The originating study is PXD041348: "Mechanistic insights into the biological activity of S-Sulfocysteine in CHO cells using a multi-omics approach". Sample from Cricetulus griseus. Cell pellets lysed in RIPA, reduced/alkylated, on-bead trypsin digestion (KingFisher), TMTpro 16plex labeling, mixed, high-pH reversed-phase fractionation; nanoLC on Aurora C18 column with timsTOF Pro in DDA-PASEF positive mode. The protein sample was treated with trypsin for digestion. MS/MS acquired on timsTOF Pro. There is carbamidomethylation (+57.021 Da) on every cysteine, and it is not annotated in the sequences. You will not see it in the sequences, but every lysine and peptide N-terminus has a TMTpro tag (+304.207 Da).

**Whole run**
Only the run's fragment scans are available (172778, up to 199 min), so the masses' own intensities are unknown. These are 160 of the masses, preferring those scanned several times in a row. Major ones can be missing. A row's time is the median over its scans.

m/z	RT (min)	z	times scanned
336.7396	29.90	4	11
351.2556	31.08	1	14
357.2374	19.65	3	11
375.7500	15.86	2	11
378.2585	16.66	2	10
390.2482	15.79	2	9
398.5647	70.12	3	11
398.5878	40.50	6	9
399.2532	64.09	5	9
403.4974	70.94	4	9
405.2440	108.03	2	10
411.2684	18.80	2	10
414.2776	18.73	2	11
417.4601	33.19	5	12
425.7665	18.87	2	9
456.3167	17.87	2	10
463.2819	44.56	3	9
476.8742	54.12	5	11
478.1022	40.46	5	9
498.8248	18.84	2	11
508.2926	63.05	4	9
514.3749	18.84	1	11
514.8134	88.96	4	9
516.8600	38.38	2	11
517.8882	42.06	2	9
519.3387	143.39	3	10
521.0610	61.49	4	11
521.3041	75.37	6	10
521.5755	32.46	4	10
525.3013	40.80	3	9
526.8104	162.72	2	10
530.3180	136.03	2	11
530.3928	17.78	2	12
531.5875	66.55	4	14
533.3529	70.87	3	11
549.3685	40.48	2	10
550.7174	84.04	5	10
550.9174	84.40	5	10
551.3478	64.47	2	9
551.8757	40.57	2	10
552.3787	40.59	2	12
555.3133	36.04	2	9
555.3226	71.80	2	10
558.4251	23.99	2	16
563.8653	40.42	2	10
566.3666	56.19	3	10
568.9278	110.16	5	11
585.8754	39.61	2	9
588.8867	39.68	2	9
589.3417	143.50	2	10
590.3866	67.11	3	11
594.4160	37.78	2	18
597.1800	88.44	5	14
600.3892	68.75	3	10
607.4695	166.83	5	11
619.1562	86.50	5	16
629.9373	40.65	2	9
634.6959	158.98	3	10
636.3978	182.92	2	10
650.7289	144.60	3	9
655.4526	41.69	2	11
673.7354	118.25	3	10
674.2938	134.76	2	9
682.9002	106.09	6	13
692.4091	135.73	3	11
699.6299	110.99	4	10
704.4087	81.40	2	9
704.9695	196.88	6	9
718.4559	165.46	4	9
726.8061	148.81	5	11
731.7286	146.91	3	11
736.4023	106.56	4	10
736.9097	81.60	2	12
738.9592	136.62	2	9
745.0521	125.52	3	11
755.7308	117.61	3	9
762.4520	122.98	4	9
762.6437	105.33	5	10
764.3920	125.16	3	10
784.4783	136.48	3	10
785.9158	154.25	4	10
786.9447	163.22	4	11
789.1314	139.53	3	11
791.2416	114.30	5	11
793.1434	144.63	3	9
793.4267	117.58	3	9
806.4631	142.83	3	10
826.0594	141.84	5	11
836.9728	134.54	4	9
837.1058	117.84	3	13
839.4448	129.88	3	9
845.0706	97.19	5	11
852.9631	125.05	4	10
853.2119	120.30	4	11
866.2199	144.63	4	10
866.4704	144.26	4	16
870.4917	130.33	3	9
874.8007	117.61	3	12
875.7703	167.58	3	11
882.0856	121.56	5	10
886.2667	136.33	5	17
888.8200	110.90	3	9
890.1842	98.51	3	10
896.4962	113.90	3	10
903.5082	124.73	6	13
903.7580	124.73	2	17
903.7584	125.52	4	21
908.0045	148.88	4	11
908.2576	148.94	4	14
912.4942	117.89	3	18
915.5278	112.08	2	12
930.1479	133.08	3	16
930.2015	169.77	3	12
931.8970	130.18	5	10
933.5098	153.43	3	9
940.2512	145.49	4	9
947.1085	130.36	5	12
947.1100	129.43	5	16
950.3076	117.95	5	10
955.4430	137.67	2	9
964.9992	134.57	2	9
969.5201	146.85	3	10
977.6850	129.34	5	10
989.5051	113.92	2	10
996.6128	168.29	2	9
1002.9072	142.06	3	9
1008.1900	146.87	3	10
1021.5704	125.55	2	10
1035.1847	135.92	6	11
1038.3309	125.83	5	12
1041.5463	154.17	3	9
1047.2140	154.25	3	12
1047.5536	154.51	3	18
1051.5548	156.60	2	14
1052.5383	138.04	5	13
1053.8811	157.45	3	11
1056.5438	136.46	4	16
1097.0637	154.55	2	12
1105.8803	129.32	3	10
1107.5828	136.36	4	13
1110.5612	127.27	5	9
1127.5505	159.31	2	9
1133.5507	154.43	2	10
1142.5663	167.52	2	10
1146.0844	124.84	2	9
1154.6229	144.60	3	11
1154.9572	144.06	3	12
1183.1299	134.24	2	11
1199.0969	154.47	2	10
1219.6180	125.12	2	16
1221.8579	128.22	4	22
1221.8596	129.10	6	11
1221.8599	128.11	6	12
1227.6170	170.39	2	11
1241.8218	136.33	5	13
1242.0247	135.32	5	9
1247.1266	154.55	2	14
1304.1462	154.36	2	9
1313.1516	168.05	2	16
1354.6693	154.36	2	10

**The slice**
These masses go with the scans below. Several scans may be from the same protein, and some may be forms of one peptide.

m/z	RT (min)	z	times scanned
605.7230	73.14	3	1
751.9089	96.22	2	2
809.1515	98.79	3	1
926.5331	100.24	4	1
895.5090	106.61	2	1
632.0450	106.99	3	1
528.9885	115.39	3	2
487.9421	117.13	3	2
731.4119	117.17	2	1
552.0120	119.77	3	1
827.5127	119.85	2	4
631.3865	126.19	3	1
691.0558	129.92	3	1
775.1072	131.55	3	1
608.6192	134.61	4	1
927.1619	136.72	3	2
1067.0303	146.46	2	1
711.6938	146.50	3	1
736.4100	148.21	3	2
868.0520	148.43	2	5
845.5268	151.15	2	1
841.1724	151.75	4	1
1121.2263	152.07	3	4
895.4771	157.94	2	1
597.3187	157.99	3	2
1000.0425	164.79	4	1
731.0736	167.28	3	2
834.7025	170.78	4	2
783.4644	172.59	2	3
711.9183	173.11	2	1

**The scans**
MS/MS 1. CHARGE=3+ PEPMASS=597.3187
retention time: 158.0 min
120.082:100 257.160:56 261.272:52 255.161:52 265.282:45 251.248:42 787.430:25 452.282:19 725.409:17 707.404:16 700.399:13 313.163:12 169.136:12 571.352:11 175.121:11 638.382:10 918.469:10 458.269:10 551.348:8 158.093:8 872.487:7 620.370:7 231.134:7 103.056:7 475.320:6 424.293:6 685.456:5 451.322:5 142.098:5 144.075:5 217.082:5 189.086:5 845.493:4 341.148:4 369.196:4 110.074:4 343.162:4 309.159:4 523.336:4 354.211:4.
Best candidate: FVSSFMSELSPVR
Probability: 0.99
Source protein: Mini-chromosome maintenance complex-binding protein (Mcmbp, A0A8C2QEH9)
What each peak is: y(1)+ +R 175.121, y(4)+ +SPV 458.269, y(5)+ +L 571.352, y(6)+ +E 700.399, y(7)+ +S 787.430, y(8)+ +M 918.469, b(1)+ +F 452.282, b(2)+ +V 551.348, b(3)+ +S 638.382, b(4)+ +S 725.409, b(5)+ +F 872.487, y(1)-NH3+ 158.093, y(2)-NH3+ 257.160, y(3)-NH3+ 354.211, b(3)-H2O+ 620.370, b(4)-H2O+ 707.404, a(1)+ 424.293, int SE-CO 189.086, int SE 217.082, F immonium 120.082

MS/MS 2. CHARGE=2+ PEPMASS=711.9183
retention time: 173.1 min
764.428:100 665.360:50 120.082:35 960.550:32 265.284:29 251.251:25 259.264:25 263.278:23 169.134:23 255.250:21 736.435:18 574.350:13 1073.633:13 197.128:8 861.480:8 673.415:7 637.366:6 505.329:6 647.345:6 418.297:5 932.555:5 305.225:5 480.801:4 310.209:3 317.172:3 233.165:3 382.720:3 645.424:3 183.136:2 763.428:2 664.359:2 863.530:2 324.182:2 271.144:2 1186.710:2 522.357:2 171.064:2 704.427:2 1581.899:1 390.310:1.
Best candidate: LSCVPVLIFA
Probability: 0.99
Source protein: ADP-ribosylation factor-like protein 3 (Arl3, G3I757)
What each peak is: b(1)+ +L 418.297, b(2)+ +S 505.329, b(3)+ +C 665.360, b(4)+ +V 764.428, b(5)+ +P 861.480, b(6)+ +V 960.550, b(7)+ +L 1073.633, b(8)+ +I 1186.710, b(3)-H2O+ 647.345, a(3)+ 637.366, a(4)+ 736.435, a(6)+ 932.555, int VP-CO 169.134, int VP 197.128, int PVL 310.209, F immonium 120.082

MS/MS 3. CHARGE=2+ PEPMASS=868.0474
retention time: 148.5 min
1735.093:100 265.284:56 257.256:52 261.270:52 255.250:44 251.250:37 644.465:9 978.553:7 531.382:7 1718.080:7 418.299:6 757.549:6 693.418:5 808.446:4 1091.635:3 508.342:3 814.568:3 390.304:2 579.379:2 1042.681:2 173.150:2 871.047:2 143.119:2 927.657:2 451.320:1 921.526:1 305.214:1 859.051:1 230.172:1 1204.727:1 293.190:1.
Best candidate: ILLLGLDNAGK
Probability: 0.50
Runners-up: ILILGLDNAGK 0.50
Source protein: ADP-ribosylation factor-like protein 3 (Arl3, G3I757)
What each peak is, assuming the first: y(1)+ +K 451.320, y(2)+ +G 508.342, y(3)+ +A 579.379, y(4)+ +N 693.418, y(5)+ +D 808.446, y(6)+ +L 921.526, y(7)+ +G 978.553, y(8)+ +L 1091.635, y(9)+ +L 1204.727, b(1)+ +I 418.299, b(2)+ +L 531.382, b(3)+ +L 644.465, b(4)+ +L 757.549, b(5)+ +G 814.568, b(6)+ +L 927.657, b(7)+ +D 1042.681, a(1)+ 390.304, p-H2O++ 859.051, p+ 1735.093, whole tag 305.214

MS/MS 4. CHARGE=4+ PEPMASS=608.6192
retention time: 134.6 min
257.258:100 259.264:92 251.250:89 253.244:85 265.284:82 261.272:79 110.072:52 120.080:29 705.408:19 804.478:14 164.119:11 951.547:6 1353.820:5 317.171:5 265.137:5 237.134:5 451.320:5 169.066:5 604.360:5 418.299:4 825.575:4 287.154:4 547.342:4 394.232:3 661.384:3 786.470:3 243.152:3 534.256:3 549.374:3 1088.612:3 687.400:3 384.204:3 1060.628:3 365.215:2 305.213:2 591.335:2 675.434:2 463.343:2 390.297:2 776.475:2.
Best candidate: IEGTVFHVFDKVK
Probability: 0.99
Source protein: Exosome complex exonuclease RRP44 (A0A8C2MWB4)
What each peak is: y(1)+ +K 451.320, b(1)+ +I 418.299, b(2)+ +E 547.342, b(3)+ +G 604.360, b(4)+ +T 705.408, b(5)+ +V 804.478, b(6)+ +F 951.547, b(7)+ +H 1088.612, b(4)-H2O+ 687.400, b(5)-H2O+ 786.470, H immonium 110.072, F immonium 120.080, whole tag 305.213

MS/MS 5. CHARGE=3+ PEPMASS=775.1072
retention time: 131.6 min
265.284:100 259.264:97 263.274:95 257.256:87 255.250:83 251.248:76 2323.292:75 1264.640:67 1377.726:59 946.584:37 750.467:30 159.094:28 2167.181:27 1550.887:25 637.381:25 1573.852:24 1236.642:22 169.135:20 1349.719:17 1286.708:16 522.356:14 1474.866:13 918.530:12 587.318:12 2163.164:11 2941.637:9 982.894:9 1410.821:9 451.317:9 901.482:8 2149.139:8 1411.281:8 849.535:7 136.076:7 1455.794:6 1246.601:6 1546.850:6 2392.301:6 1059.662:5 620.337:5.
Best candidate: RNTLEWCLPVIDAK
Probability: 0.99
Source protein: Coatomer subunit delta (Arcn1, G3I5S7)
What each peak is: y(1)+ +K 451.317, y(2)+ +A 522.356, y(3)+ +D 637.381, y(4)+ +I 750.467, y(5)+ +V 849.535, y(6)+ +P 946.584, y(7)+ +L 1059.662, b(5)+ 918.530, b(7)+ +WC 1264.640, b(8)+ +L 1377.726, b(10)+ +PV 1573.852, b(12)++ +ID 901.482, a(7)+ 1236.642, p+ 2323.292, W immonium 159.094

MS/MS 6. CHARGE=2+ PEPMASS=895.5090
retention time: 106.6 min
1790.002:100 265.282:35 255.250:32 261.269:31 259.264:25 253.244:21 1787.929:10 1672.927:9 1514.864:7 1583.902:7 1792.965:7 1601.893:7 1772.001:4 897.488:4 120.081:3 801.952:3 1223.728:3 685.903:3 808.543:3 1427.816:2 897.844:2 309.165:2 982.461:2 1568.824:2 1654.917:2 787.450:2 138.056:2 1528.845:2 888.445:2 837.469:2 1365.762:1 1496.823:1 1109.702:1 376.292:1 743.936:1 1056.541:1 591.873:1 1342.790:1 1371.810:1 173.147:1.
Best candidate: KAPGFGGFGSSAV
Probability: 0.90
Source protein: Coatomer subunit delta (Arcn1, G3I5S7)
What each peak is: y(11)+ 982.461, b(2)+ +KA 808.543, b(5)+ +PGF 1109.702, b(7)+ +GG 1223.728, b(8)++ +F 685.903, b(9)+ +G 1427.816, b(10)+ +S 1514.864, b(11)+ +S 1601.893, b(12)+ +A 1672.927, b(10)-H2O+ 1496.823, b(11)-H2O+ 1583.902, b(12)-H2O+ 1654.917, p+ 1790.002, F immonium 120.081

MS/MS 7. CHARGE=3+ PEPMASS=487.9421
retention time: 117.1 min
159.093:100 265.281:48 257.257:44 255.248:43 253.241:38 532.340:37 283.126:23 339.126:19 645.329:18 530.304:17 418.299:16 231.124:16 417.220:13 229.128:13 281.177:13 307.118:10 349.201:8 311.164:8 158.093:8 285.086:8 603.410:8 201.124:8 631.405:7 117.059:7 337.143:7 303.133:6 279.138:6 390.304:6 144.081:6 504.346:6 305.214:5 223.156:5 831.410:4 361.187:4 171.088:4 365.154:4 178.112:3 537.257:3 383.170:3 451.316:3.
Best candidate: LNVWDIGGQR
Probability: 0.99
Source protein: ADP-ribosylation factor-like protein 3 (Arl3, G3I757)
What each peak is: y(4)+ 417.220, y(5)+ +I 530.304, y(6)+ +D 645.329, y(7)+ +W 831.410, b(1)+ +L 418.299, b(2)+ +N 532.340, b(3)+ +V 631.405, y(1)-NH3+ 158.093, a(1)+ 390.304, a(2)+ 504.346, a(3)+ 603.410, W immonium 159.093, whole tag 305.214

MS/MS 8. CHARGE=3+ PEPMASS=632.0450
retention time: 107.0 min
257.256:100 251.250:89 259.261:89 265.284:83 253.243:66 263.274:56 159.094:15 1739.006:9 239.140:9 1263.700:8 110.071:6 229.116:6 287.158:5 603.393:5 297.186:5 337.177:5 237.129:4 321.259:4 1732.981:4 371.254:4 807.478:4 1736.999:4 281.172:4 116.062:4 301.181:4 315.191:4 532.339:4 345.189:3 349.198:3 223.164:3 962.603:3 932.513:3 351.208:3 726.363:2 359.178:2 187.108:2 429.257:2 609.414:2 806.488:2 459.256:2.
Best candidate: INERDRNAIGK
Probability: 0.20
Runners-up: LNVWDIGGQRK 0.05
What each peak is, assuming the first: y(6)+ 962.603, b(2)+ +IN 532.339, b(5)+ +ERD 932.513

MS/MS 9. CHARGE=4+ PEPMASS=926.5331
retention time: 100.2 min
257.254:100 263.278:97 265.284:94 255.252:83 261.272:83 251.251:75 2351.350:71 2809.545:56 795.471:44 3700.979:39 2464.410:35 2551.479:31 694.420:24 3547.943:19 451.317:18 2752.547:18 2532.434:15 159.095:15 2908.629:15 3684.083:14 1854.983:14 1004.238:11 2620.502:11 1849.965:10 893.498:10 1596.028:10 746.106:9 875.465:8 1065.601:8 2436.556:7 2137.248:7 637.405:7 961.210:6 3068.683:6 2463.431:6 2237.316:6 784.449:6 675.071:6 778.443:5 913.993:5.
Best candidate: KTPVKEPNSENVDISSGGGVTGWK
Probability: 0.90
Source protein: small monomeric GTPase (Rab10, A0A8C2MKJ3)
What each peak is: y(1)+ +K 451.317, y(2)+ +W 637.405, y(3)+ +G 694.420, y(4)+ +T 795.471, y(8)+ 1065.601, b(6)+ 1596.028, b(10)+++ 675.071, b(11)+ +N 2137.248, b(12)+++ +V 746.106, b(13)+ +D 2351.350, b(13)+++ 784.449, b(14)+ +I 2464.410, b(15)+ +S 2551.479, b(18)+ +SGG 2752.547, b(19)+ +G 2809.545, b(20)+ +V 2908.629, y(4)-NH3+ 778.443, b(16)-H2O+ 2620.502

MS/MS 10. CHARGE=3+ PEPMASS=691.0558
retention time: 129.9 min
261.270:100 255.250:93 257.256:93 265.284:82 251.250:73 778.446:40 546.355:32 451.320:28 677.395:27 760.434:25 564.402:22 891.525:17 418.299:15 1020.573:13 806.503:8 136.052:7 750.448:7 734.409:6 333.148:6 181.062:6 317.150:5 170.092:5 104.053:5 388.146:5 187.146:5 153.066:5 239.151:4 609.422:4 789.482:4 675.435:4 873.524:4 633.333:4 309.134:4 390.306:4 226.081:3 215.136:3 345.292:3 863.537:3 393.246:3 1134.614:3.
Best candidate: LQMTIENMNQLK
Probability: 0.99
Source protein: Mini-chromosome maintenance complex-binding protein (Mcmbp, A0A8C2QEH9)
What each peak is: y(1)+ +K 451.320, y(2)+ +L 564.402, y(4)+ +NQ 806.503, b(1)+ +L 418.299, b(2)+ +Q 546.355, b(3)+ +M 677.395, b(4)+ +T 778.446, b(5)+ +I 891.525, b(6)+ +E 1020.573, b(7)+ +N 1134.614, y(3)-NH3+ 675.435, y(4)-NH3+ 789.482, b(4)-H2O+ 760.434, b(5)-H2O+ 873.524, a(1)+ 390.306, a(4)+ 750.448, a(5)+ 863.537, M immonium 104.053

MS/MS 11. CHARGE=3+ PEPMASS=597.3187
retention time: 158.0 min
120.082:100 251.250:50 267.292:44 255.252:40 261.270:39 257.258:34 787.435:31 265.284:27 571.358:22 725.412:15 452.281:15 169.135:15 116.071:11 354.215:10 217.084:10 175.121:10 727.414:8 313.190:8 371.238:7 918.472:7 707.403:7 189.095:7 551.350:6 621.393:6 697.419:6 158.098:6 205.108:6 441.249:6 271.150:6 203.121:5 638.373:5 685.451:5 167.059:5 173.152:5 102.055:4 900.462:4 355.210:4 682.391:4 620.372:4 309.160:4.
Same precursor as scan 1 and at about the same time. Shared peaks include scan 1's b(1)+, b(2)+, b(3)+, b(4)+, y(1)+, y(5)+, y(7)+ and y(8)+.
Best candidate: FVSSFMSELSPVR
Probability: 0.99
Source protein: Mini-chromosome maintenance complex-binding protein (Mcmbp, A0A8C2QEH9)
What each peak is: y(1)+ +R 175.121, y(3)+ +PV 371.238, y(5)+ +LS 571.358, y(7)+ +SE 787.435, y(8)+ +M 918.472, b(1)+ +F 452.281, b(2)+ +V 551.350, b(3)+ +S 638.373, b(4)+ +S 725.412, y(3)-NH3+ 354.215, y(4)-NH3+ 441.249, y(6)-H2O+ 682.391, y(8)-H2O+ 900.462, b(3)-H2O+ 620.372, b(4)-H2O+ 707.403, a(4)+ 697.419, E immonium 102.055, F immonium 120.082

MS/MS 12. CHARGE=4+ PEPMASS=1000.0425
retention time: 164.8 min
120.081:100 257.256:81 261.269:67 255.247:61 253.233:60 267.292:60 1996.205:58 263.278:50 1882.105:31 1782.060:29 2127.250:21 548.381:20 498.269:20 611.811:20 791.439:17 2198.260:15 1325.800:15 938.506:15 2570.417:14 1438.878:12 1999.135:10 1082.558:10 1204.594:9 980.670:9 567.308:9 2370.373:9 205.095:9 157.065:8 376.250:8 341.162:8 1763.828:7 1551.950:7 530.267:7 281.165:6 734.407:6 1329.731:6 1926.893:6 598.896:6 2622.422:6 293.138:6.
Best candidate: APGFGGFGSSAVSGGSTAAMITETIIETDKPK
Probability: 0.99
Source protein: Coatomer subunit delta (Arcn1, G3I5S7)
What each peak is: y(2)+ +PK 548.381, y(3)+ +K 980.670, y(6)+ +ETD 1325.800, y(7)+ +I 1438.878, y(8)+ +I 1551.950, y(10)+ +ET 1782.060, y(12)+ +IT 1996.205, y(13)+ +M 2127.250, y(14)+ +A 2198.260, y(16)+ +TA 2370.373, y(20)++ 1329.731, b(1)+ +A 376.250, b(5)+ 734.407, b(6)+ +G 791.439, b(7)+ +F 938.506, b(9)+ +GS 1082.558, F immonium 120.081

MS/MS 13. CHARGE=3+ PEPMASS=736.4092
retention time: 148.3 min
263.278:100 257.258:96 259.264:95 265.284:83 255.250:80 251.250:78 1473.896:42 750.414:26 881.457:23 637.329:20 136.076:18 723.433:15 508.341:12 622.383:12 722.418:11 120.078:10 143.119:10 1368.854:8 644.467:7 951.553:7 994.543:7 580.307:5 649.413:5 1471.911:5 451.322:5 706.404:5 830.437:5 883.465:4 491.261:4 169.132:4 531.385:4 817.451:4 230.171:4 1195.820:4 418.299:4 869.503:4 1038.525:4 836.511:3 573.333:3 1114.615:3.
Best candidate: GAM(+15.99)GIMLVYDITNGK
Probability: 0.99
Source protein: small monomeric GTPase (Rab10, A0A8C2MKJ3)
What each peak is: y(1)+ +K 451.322, y(2)+ +G 508.341, y(3)+ +N 622.383, y(4)+ +T 723.433, y(5)+ +I 836.511, y(6)+ +D 951.553, y(7)+ +Y 1114.615, b(3)+ +GAM(+15.99) 580.307, b(4)+ +G 637.329, b(5)+ +I 750.414, b(6)+ +M 881.457, b(7)+ +L 994.543, y(4)-NH3+ 706.404, b(4)-CH4SO+ 573.333, b(6)-CH4SO+ 817.451, a(5)+ 722.418, Y immonium 136.076

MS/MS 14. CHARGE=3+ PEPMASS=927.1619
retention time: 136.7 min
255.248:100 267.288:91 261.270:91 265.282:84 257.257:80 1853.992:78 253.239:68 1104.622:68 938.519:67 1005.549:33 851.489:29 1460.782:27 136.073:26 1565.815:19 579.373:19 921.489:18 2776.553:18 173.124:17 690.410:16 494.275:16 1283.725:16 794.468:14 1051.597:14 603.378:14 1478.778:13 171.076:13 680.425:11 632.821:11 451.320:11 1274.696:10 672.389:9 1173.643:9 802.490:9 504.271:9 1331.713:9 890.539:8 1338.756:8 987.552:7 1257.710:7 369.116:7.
Best candidate: NLASLSDVCTISYISGNTQK
Probability: 0.99
Source protein: Tudor domain-containing protein 7 (Tdrd7, A0A8C2N1B9)
What each peak is: y(1)+ +K 451.320, y(2)+ +Q 579.373, y(3)+ +T 680.425, y(4)+ +N 794.468, y(5)+ +G 851.489, y(6)+ +S 938.519, y(7)+ +I 1051.597, b(3)+ +NLA 603.378, b(4)+ +S 690.410, b(7)+ +LSD 1005.549, b(8)+ +V 1104.622, b(11)+ +CTI 1478.778, b(12)+ +S 1565.815, b(7)-H2O+ 987.552, b(11)-H2O+ 1460.782, p-NH3+++ 921.489, Y immonium 136.073

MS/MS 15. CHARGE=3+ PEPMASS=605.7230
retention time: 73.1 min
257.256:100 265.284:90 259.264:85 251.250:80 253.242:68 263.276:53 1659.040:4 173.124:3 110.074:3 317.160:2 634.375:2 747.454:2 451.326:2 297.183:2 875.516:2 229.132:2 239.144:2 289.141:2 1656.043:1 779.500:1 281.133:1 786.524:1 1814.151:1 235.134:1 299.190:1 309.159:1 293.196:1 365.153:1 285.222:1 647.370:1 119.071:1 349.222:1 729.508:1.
Best candidate: TVELQGKK
Probability: 0.70
Source protein: small monomeric GTPase (Rab10, A0A8C2MKJ3), if the peptide is right
What each peak is: y(1)+ +K 451.326, b(3)+ +TVE 634.375, b(4)+ +L 747.454, b(5)+ +Q 875.516

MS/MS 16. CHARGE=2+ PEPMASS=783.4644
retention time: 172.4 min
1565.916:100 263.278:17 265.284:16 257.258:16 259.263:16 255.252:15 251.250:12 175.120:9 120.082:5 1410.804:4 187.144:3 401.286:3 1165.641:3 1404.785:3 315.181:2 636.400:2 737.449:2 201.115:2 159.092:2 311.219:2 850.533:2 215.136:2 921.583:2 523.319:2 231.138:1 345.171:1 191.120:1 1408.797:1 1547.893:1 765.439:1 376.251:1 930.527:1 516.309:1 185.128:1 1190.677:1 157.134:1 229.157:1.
Best candidate: AFLTLAEDILR
Probability: 0.90
Source protein: small monomeric GTPase (Rab10, A0A8C2MKJ3)
What each peak is: y(1)+ +R 175.120, y(3)+ +IL 401.286, y(4)+ +D 516.309, y(8)+ 930.527, y(10)+ +FL 1190.677, b(1)+ +A 376.251, b(2)+ +F 523.319, b(3)+ +L 636.400, b(4)+ +T 737.449, b(5)+ +L 850.533, b(8)+ +AED 1165.641, p+ 1565.916, F immonium 120.082

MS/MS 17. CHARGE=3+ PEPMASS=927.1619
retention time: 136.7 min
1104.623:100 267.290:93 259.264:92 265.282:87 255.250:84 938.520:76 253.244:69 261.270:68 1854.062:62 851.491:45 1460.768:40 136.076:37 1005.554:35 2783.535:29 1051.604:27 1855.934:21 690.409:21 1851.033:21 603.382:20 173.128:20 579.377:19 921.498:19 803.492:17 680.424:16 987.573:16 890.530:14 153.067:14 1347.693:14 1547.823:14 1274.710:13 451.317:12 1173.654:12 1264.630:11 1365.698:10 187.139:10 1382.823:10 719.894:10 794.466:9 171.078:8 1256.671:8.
The same precursor as scan 14 and at about the same time. Shared peaks include scan 14's b(8)+, y(1)+, y(2)+, y(3)+, y(4)+, y(5)+, y(6)+ and y(7)+.
Best candidate: NLASLSDVCTISYISGNTQK
Probability: 0.99
Source protein: Tudor domain-containing protein 7 (Tdrd7, A0A8C2N1B9)
What each peak is: y(1)+ +K 451.317, y(2)+ +Q 579.377, y(3)+ +T 680.424, y(4)+ +N 794.466, y(5)+ +G 851.491, y(6)+ +S 938.520, y(7)+ +I 1051.604, b(3)+ +NLA 603.382, b(4)+ +S 690.409, b(5)+ +L 803.492, b(6)+ +S 890.530, b(7)+ +D 1005.554, b(8)+ +V 1104.623, b(10)+ +CT 1365.698, b(10)-H2O+ 1347.693, b(11)-H2O+ 1460.768, Y immonium 136.076

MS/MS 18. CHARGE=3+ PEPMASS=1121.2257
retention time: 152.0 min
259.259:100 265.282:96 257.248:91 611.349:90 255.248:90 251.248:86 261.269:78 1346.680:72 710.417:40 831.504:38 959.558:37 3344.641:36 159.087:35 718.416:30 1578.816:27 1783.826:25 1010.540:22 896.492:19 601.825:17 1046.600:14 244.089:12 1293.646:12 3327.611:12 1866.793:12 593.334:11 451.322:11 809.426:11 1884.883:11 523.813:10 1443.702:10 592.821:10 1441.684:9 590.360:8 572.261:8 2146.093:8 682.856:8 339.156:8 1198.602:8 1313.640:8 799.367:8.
Best candidate: VWQIQSCSALTGEGVQDGMNWVCK
Probability: 0.99
Source protein: ADP-ribosylation factor-like protein 3 (Arl3, G3I757)
What each peak is: y(1)+ +K 451.322, y(2)+ +C 611.349, y(3)+ +V 710.417, y(4)+ +W 896.492, y(5)+ +N 1010.540, y(7)+ +GM 1198.602, y(8)+ +D 1313.640, y(9)+ +Q 1441.684, y(13)+ 1783.826, y(14)+ +T 1884.883, b(2)+ +VW 590.360, b(3)+ +Q 718.416, b(4)+ +I 831.504, b(5)+ +Q 959.558, b(6)+ +S 1046.600, b(8)+ +CS 1293.646, b(11)+ +ALT 1578.816, y(2)-H2O+ 593.334, b(9)-H2O+ 1346.680

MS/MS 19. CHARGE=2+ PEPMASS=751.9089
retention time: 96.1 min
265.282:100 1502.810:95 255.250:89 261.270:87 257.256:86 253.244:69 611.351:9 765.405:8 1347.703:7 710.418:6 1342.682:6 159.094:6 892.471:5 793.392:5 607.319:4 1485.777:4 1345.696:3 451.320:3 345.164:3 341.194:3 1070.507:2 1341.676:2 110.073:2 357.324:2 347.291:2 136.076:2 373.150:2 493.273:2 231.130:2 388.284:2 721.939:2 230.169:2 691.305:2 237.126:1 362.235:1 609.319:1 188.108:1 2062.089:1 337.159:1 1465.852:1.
Against scan 18, the neutral mass is about 1858.85 Da lighter. The peaks in common include that scan's y(1)+, y(2)+ and y(3)+.
Best candidate: GMNWVCK
Probability: 0.80
Source protein: ADP-ribosylation factor-like protein 3 (Arl3, G3I757), if the peptide is right
What each peak is: y(1)+ +K 451.320, y(2)+ +C 611.351, y(3)+ +V 710.418, b(1)+ +G 362.235, b(2)+ +M 493.273, b(3)+ +N 607.319, b(4)+ +W 793.392, b(5)+ +V 892.471, a(4)+ 765.405, p+ 1502.810, W immonium 159.094

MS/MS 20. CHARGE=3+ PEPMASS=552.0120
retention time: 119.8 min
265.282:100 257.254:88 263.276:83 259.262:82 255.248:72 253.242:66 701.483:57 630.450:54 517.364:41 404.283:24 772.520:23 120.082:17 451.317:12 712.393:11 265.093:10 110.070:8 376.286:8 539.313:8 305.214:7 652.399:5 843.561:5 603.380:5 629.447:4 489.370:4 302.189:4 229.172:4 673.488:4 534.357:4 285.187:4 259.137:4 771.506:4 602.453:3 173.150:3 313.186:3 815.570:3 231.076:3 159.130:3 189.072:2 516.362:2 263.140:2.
Best candidate: VLLAAAVCTK
Probability: 0.99
Source protein: Coatomer subunit delta (Arcn1, G3I5S7)
What each peak is: y(1)+ +K 451.317, y(3)+ +CT 712.393, b(1)+ +V 404.283, b(2)+ +L 517.364, b(3)+ +L 630.450, b(4)+ +A 701.483, b(5)+ +A 772.520, b(6)+ +A 843.561, y(2)-H2O+ 534.357, a(1)+ 376.286, a(2)+ 489.370, a(3)+ 602.453, a(4)+ 673.488, int AAAV 313.186, whole tag 305.214

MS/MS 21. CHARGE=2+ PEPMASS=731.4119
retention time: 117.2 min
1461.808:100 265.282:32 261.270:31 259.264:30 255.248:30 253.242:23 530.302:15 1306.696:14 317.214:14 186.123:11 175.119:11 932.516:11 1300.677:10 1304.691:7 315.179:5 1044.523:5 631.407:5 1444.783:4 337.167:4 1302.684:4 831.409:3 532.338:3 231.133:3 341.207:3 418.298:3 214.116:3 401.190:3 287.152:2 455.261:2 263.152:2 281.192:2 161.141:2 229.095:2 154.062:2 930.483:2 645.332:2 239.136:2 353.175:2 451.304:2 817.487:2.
The same neutral mass as scan 7, at another charge and at about the same time. Recurring here: that scan's b(1)+, b(2)+, b(3)+, y(5)+, y(6)+ and y(7)+.
Best candidate: LNVWDIGGQR
Probability: 0.90
Source protein: ADP-ribosylation factor-like protein 3 (Arl3, G3I757)
What each peak is: y(1)+ +R 175.119, y(5)+ 530.302, y(6)+ +D 645.332, y(7)+ +W 831.409, y(8)+ +V 930.483, y(9)+ +N 1044.523, b(1)+ +L 418.298, b(2)+ +N 532.338, b(3)+ +V 631.407, b(4)+ +W 817.487, b(5)+ +D 932.516, p+ 1461.808

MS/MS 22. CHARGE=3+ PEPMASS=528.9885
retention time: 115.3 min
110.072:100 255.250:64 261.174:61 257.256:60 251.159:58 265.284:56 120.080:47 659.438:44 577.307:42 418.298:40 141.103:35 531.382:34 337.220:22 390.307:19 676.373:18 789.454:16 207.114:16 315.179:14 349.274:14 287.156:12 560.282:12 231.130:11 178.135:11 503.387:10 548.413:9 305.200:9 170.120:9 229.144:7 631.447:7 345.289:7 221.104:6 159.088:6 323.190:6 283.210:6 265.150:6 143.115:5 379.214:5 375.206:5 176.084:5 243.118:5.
Best candidate: IIQHLVPASFR
Probability: 0.99
Source protein: Mini-chromosome maintenance complex-binding protein (Mcmbp, A0A8C2QEH9)
What each peak is: y(5)+ 577.307, y(6)+ +V 676.373, y(7)+ +L 789.454, b(1)+ +I 418.298, b(2)+ +I 531.382, b(3)+ +Q 659.438, y(5)-NH3+ 560.282, a(1)+ 390.307, a(2)+ 503.387, a(3)+ 631.447, H immonium 110.072, F immonium 120.080

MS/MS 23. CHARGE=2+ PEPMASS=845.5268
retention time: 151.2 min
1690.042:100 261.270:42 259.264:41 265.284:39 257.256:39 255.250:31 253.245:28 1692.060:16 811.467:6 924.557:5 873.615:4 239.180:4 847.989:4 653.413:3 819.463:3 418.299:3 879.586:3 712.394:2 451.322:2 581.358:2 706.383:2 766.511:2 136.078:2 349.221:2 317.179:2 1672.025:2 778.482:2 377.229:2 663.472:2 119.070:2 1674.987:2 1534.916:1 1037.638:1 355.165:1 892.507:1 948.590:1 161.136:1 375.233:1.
Best candidate: LYMVLITTK
Probability: 0.90
Source protein: Coatomer subunit delta (Arcn1, G3I5S7)
What each peak is: y(1)+ +K 451.322, y(3)+ +TT 653.413, y(4)+ +I 766.511, y(5)+ +L 879.586, b(1)+ +L 418.299, b(2)+ +Y 581.358, b(3)+ +M 712.394, b(4)+ +V 811.467, b(5)+ +L 924.557, b(6)+ +I 1037.638, y(4)-NH3++ 375.233, p+ 1690.042, Y immonium 136.078

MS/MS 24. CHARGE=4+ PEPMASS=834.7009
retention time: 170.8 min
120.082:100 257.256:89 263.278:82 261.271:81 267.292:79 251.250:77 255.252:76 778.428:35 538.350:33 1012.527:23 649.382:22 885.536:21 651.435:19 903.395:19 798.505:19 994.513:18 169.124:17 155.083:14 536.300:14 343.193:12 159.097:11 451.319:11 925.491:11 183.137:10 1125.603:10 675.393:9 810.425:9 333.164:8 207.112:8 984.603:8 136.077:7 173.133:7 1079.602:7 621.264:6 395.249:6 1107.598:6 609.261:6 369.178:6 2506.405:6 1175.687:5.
Best candidate: SGSLEFSIPGQPNDFFPVQVSFISK
Probability: 0.99
Source protein: Coatomer subunit delta (Arcn1, G3I5S7)
What each peak is: y(1)+ +K 451.319, y(2)+ +S 538.350, y(3)+ +I 651.435, y(4)+ +F 798.505, y(5)+ +S 885.536, y(6)+ +V 984.603, b(3)+ +SGS 536.300, b(4)+ +L 649.382, b(5)+ +E 778.428, b(6)+ +F 925.491, b(7)+ +S 1012.527, b(8)+ +I 1125.603, b(7)-H2O+ 994.513, b(8)-H2O+ 1107.598, int PGQPND 609.261, int PNDFF 621.264, F immonium 120.082

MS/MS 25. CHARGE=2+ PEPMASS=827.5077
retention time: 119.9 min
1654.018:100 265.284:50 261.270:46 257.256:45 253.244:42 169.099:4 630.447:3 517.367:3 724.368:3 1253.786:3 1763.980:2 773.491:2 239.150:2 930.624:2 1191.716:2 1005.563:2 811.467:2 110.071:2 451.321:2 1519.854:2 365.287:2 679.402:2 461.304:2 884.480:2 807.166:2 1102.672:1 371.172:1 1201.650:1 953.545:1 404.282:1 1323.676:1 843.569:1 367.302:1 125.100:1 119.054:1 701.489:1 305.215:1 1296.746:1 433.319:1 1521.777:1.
Same neutral mass as scan 20, at another charge and at about the same time. Shared peaks include scan 20's b(1)+, b(2)+, b(3)+, b(4)+, b(6)+ and y(1)+.
Best candidate: VLLAAAVCTK
Probability: 0.90
Source protein: Coatomer subunit delta (Arcn1, G3I5S7)
What each peak is: y(1)+ +K 451.321, y(4)+ +VCT 811.467, y(6)+ +AA 953.545, b(1)+ +V 404.282, b(2)+ +L 517.367, b(3)+ +L 630.447, b(4)+ +A 701.489, b(6)+ +AA 843.569, b(8)+ +VC 1102.672, p+ 1654.018, whole tag 305.215

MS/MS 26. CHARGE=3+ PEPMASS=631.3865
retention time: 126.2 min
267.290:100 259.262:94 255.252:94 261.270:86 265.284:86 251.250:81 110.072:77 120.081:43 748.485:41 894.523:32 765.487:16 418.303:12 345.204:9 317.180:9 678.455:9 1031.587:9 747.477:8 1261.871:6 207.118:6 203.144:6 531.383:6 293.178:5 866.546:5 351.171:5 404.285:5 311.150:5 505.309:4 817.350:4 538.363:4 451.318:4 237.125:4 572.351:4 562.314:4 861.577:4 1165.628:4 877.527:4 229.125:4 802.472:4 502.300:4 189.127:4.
Best candidate: IIFSEHLPLSK
Probability: 0.99
Source protein: Exosome complex exonuclease RRP44 (A0A8C2MWB4)
What each peak is: y(1)+ +K 451.318, y(4)+ +PLS 748.485, y(5)+ +L 861.577, b(1)+ +I 418.303, b(2)+ +I 531.383, b(3)+ +F 678.455, b(4)+ +S 765.487, b(5)+ +E 894.523, b(6)+ +H 1031.587, b(4)-H2O+ 747.477, H immonium 110.072, F immonium 120.081

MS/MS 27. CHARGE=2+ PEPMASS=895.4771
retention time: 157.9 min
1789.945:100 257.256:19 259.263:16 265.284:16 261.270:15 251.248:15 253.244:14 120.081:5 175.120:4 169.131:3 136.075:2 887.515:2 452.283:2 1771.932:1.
Best candidate: FVSSFMSELSPVR
Probability: 0.60
Source protein: Mini-chromosome maintenance complex-binding protein (Mcmbp, A0A8C2QEH9), if the peptide is right
What each peak is: y(1)+ +R 175.120, b(1)+ +F 452.283, p+ 1789.945, F immonium 120.081

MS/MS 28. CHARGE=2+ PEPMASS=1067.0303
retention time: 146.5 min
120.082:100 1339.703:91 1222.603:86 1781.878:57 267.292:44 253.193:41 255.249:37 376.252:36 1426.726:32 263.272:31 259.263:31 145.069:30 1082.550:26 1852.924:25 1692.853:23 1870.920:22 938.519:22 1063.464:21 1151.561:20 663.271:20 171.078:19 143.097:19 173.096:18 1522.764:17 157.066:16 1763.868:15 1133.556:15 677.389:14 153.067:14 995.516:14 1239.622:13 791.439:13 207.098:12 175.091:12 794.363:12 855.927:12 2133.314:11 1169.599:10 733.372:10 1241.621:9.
Against scan 12, this peptide measures about 1864.09 Da lighter. Recurring here: that scan's b(1)+, b(6)+, b(7)+ and b(9)+.
Best candidate: APGFGGFGSSAVSGGSTAAMI
Probability: 0.99
Source protein: Coatomer subunit delta (Arcn1, G3I5S7)
What each peak is: y(9)+ 794.363, b(1)+ +A 376.252, b(4)+ +PGF 677.389, b(6)+ +GG 791.439, b(7)+ +F 938.519, b(8)+ +G 995.516, b(9)+ +S 1082.550, b(10)+ +S 1169.599, b(12)+ +AV 1339.703, b(13)+ +S 1426.726, b(19)+ 1870.920, b(10)-H2O+ 1151.561, b(11)-H2O+ 1222.603, b(15)-H2O+ 1522.764, b(18)-H2O+ 1781.878, b(19)-H2O+ 1852.924, F immonium 120.082

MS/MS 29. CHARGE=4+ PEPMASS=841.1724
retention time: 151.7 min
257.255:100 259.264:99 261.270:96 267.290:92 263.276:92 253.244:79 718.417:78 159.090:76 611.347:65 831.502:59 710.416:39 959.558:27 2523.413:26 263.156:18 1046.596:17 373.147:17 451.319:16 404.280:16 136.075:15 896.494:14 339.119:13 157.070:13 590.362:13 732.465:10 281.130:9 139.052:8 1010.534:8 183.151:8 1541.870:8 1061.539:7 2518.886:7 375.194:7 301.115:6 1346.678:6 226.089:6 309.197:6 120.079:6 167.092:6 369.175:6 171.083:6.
Same neutral mass as scan 18, at another charge and at about the same time. Shared peaks include scan 18's b(4)+, b(5)+, b(6)+, y(1)+, y(2)+, y(3)+, y(4)+ and y(5)+.
Best candidate: VWQIQSCSALTGEGVQDGMNWVCK
Probability: 0.90
Source protein: ADP-ribosylation factor-like protein 3 (Arl3, G3I757)
What each peak is: y(1)+ +K 451.319, y(2)+ +C 611.347, y(3)+ +V 710.416, y(4)+ +W 896.494, y(5)+ +N 1010.534, b(1)+ +V 404.280, b(2)+ +W 590.362, b(3)+ +Q 718.417, b(4)+ +I 831.502, b(5)+ +Q 959.558, b(6)+ +S 1046.596, b(9)-H2O+ 1346.678, int QDG 301.115, W immonium 159.090

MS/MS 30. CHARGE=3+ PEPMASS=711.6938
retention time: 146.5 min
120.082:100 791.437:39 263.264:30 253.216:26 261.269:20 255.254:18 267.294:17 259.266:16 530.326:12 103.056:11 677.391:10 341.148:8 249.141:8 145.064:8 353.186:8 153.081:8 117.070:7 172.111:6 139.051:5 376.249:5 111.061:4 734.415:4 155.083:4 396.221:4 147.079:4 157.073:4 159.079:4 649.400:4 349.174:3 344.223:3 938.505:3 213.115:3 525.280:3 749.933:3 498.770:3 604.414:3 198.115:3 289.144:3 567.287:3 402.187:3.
The same neutral mass as scan 28, in a different charge state and at about the same time. Recurring here: that scan's b(1)+, b(4)+, b(6)+ and b(7)+.
Best candidate: APGFGGFGSSAVSGGSTAAMI
Probability: 0.80
Source protein: Coatomer subunit delta (Arcn1, G3I5S7), if the peptide is right
What each peak is: b(1)+ +A 376.249, b(3)+ +PG 530.326, b(4)+ +F 677.391, b(5)+ +G 734.415, b(6)+ +G 791.437, b(7)+ +F 938.505, a(4)+ 649.400, F immonium 120.082

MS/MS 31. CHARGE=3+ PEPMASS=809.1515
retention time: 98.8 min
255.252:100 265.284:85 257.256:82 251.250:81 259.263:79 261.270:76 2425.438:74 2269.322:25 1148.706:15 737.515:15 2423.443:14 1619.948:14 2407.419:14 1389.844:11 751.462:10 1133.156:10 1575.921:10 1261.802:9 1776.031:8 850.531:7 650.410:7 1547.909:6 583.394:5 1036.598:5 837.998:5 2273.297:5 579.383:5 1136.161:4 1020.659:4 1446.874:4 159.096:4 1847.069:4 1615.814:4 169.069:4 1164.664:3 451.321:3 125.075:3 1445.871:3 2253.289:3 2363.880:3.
Best candidate: KPWQLQGEVTAQK
Probability: 0.99
Source protein: U3 small nucleolar ribonucleoprotein protein MPP10 (Mphosph10, A0A061IAD5)
What each peak is: y(1)+ +K 451.321, y(2)+ +Q 579.383, y(3)+ +A 650.410, y(4)+ +T 751.462, y(5)+ +V 850.531, y(7)+ +GE 1036.598, y(8)+ +Q 1164.664, b(1)+ +K 737.515, b(3)+ +PW 1020.659, b(4)+ +Q 1148.706, b(5)+ +L 1261.802, b(6)+ +Q 1389.844, b(7)+ +G 1446.874, b(8)+ +E 1575.921, b(9)++ +V 837.998, b(10)+ +T 1776.031, b(11)+ +A 1847.069, p+ 2425.438

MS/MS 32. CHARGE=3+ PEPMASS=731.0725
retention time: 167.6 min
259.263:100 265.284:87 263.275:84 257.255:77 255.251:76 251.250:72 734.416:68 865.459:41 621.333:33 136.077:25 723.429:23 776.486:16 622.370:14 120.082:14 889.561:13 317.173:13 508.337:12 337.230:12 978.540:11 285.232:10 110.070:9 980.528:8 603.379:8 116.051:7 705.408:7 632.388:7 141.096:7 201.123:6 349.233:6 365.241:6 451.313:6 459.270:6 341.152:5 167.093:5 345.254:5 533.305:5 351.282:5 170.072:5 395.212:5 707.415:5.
Relative to scan 13, the neutral mass is about 16.01 Da lighter. Shared peaks include scan 13's y(2)+ and y(4)+. Shifted by that mass: that scan's b(4)+ to 621.333, b(5)+ to 734.416, b(6)+ to 865.459, b(7)+ to 978.540.
Best candidate: GAMGIMLVYDITNGK
Probability: 0.99
Source protein: small monomeric GTPase (Rab10, A0A8C2MKJ3)
What each peak is: y(2)+ +GK 508.337, y(4)+ +TN 723.429, b(4)+ 621.333, b(5)+ +I 734.416, b(6)+ +M 865.459, b(7)+ +L 978.540, Y immonium 136.077

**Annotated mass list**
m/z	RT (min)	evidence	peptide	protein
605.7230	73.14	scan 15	TVELQGKK (uncertain)	Rab10, if the peptide is right
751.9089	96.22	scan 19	GMNWVCK (uncertain)	Arl3, if the peptide is right
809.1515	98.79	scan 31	KPWQLQGEVTAQK	Mphosph10
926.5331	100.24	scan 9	KTPVKEPNSENVDISSGGGVTGWK	Rab10
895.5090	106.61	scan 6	KAPGFGGFGSSAV	Arcn1
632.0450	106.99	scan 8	INERDRNAIGK (only a guess)	-
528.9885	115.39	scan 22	IIQHLVPASFR	Mcmbp
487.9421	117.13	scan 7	LNVWDIGGQR	Arl3
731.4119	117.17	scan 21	LNVWDIGGQR	Arl3
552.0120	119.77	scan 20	VLLAAAVCTK	Arcn1
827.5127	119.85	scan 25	VLLAAAVCTK	Arcn1
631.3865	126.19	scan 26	IIFSEHLPLSK	Exosome complex exonuclease RRP44 (A0A8C2MWB4)
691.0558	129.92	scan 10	LQMTIENMNQLK	Mcmbp
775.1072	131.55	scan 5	RNTLEWCLPVIDAK	Arcn1
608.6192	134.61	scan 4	IEGTVFHVFDKVK	Exosome complex exonuclease RRP44 (A0A8C2MWB4)
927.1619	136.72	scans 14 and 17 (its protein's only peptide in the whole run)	NLASLSDVCTISYISGNTQK	Tdrd7 (rests on one peptide)
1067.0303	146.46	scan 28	APGFGGFGSSAVSGGSTAAMI	Arcn1
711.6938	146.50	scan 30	APGFGGFGSSAVSGGSTAAMI (uncertain)	Arcn1, if the peptide is right
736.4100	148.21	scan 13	GAM(+15.99)GIMLVYDITNGK	Rab10
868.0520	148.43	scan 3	ILLLGLDNAGK (I or L uncertain)	Arl3
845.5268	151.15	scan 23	LYMVLITTK	Arcn1
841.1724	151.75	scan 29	VWQIQSCSALTGEGVQDGMNWVCK	Arl3
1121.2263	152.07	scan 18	VWQIQSCSALTGEGVQDGMNWVCK	Arl3
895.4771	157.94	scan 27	FVSSFMSELSPVR (uncertain)	Mcmbp, if the peptide is right
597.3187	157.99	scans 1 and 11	FVSSFMSELSPVR	Mcmbp
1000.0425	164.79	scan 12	APGFGGFGSSAVSGGSTAAMITETIIETDKPK	Arcn1
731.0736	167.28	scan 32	GAMGIMLVYDITNGK	Rab10
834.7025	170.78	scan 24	SGSLEFSIPGQPNDFFPVQVSFISK	Arcn1
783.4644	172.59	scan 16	AFLTLAEDILR	Rab10
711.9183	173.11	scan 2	LSCVPVLIFA	Arl3

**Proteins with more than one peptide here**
- Scans 1, 10, 11 and 22: 3 peptides of Mini-chromosome maintenance complex-binding protein (Mcmbp, A0A8C2QEH9). These scans cover residues 336-348 and 409-431 of its 642 residues. Scan 27 may belong here too.
- Scans 2, 3, 7, 18, 21 and 29: 4 peptides of ADP-ribosylation factor-like protein 3 (Arl3, G3I757). These scans cover residues 20-30, 63-72, 116-125 and 152-175 of its 182 residues. Scan 19 may belong here too.
- Scans 4 and 26: 2 peptides of Exosome complex exonuclease RRP44 (A0A8C2MWB4). These scans cover residues 226-236 and 896-908 of its 958 residues.
- Scans 5, 6, 12, 20, 23, 24, 25 and 28: 7 peptides of Coatomer subunit delta (Arcn1, G3I5S7). These scans cover residues 2-11, 64-72, 179-211, 435-448 and 451-475 of its 511 residues. Scan 30 may belong here too.
- Scans 9, 13, 16 and 32: 3 peptides of small monomeric GTPase (Rab10, A0A8C2MKJ3). These scans cover residues 81-95 and 162-196 of its 200 residues. Scan 15 may belong here too.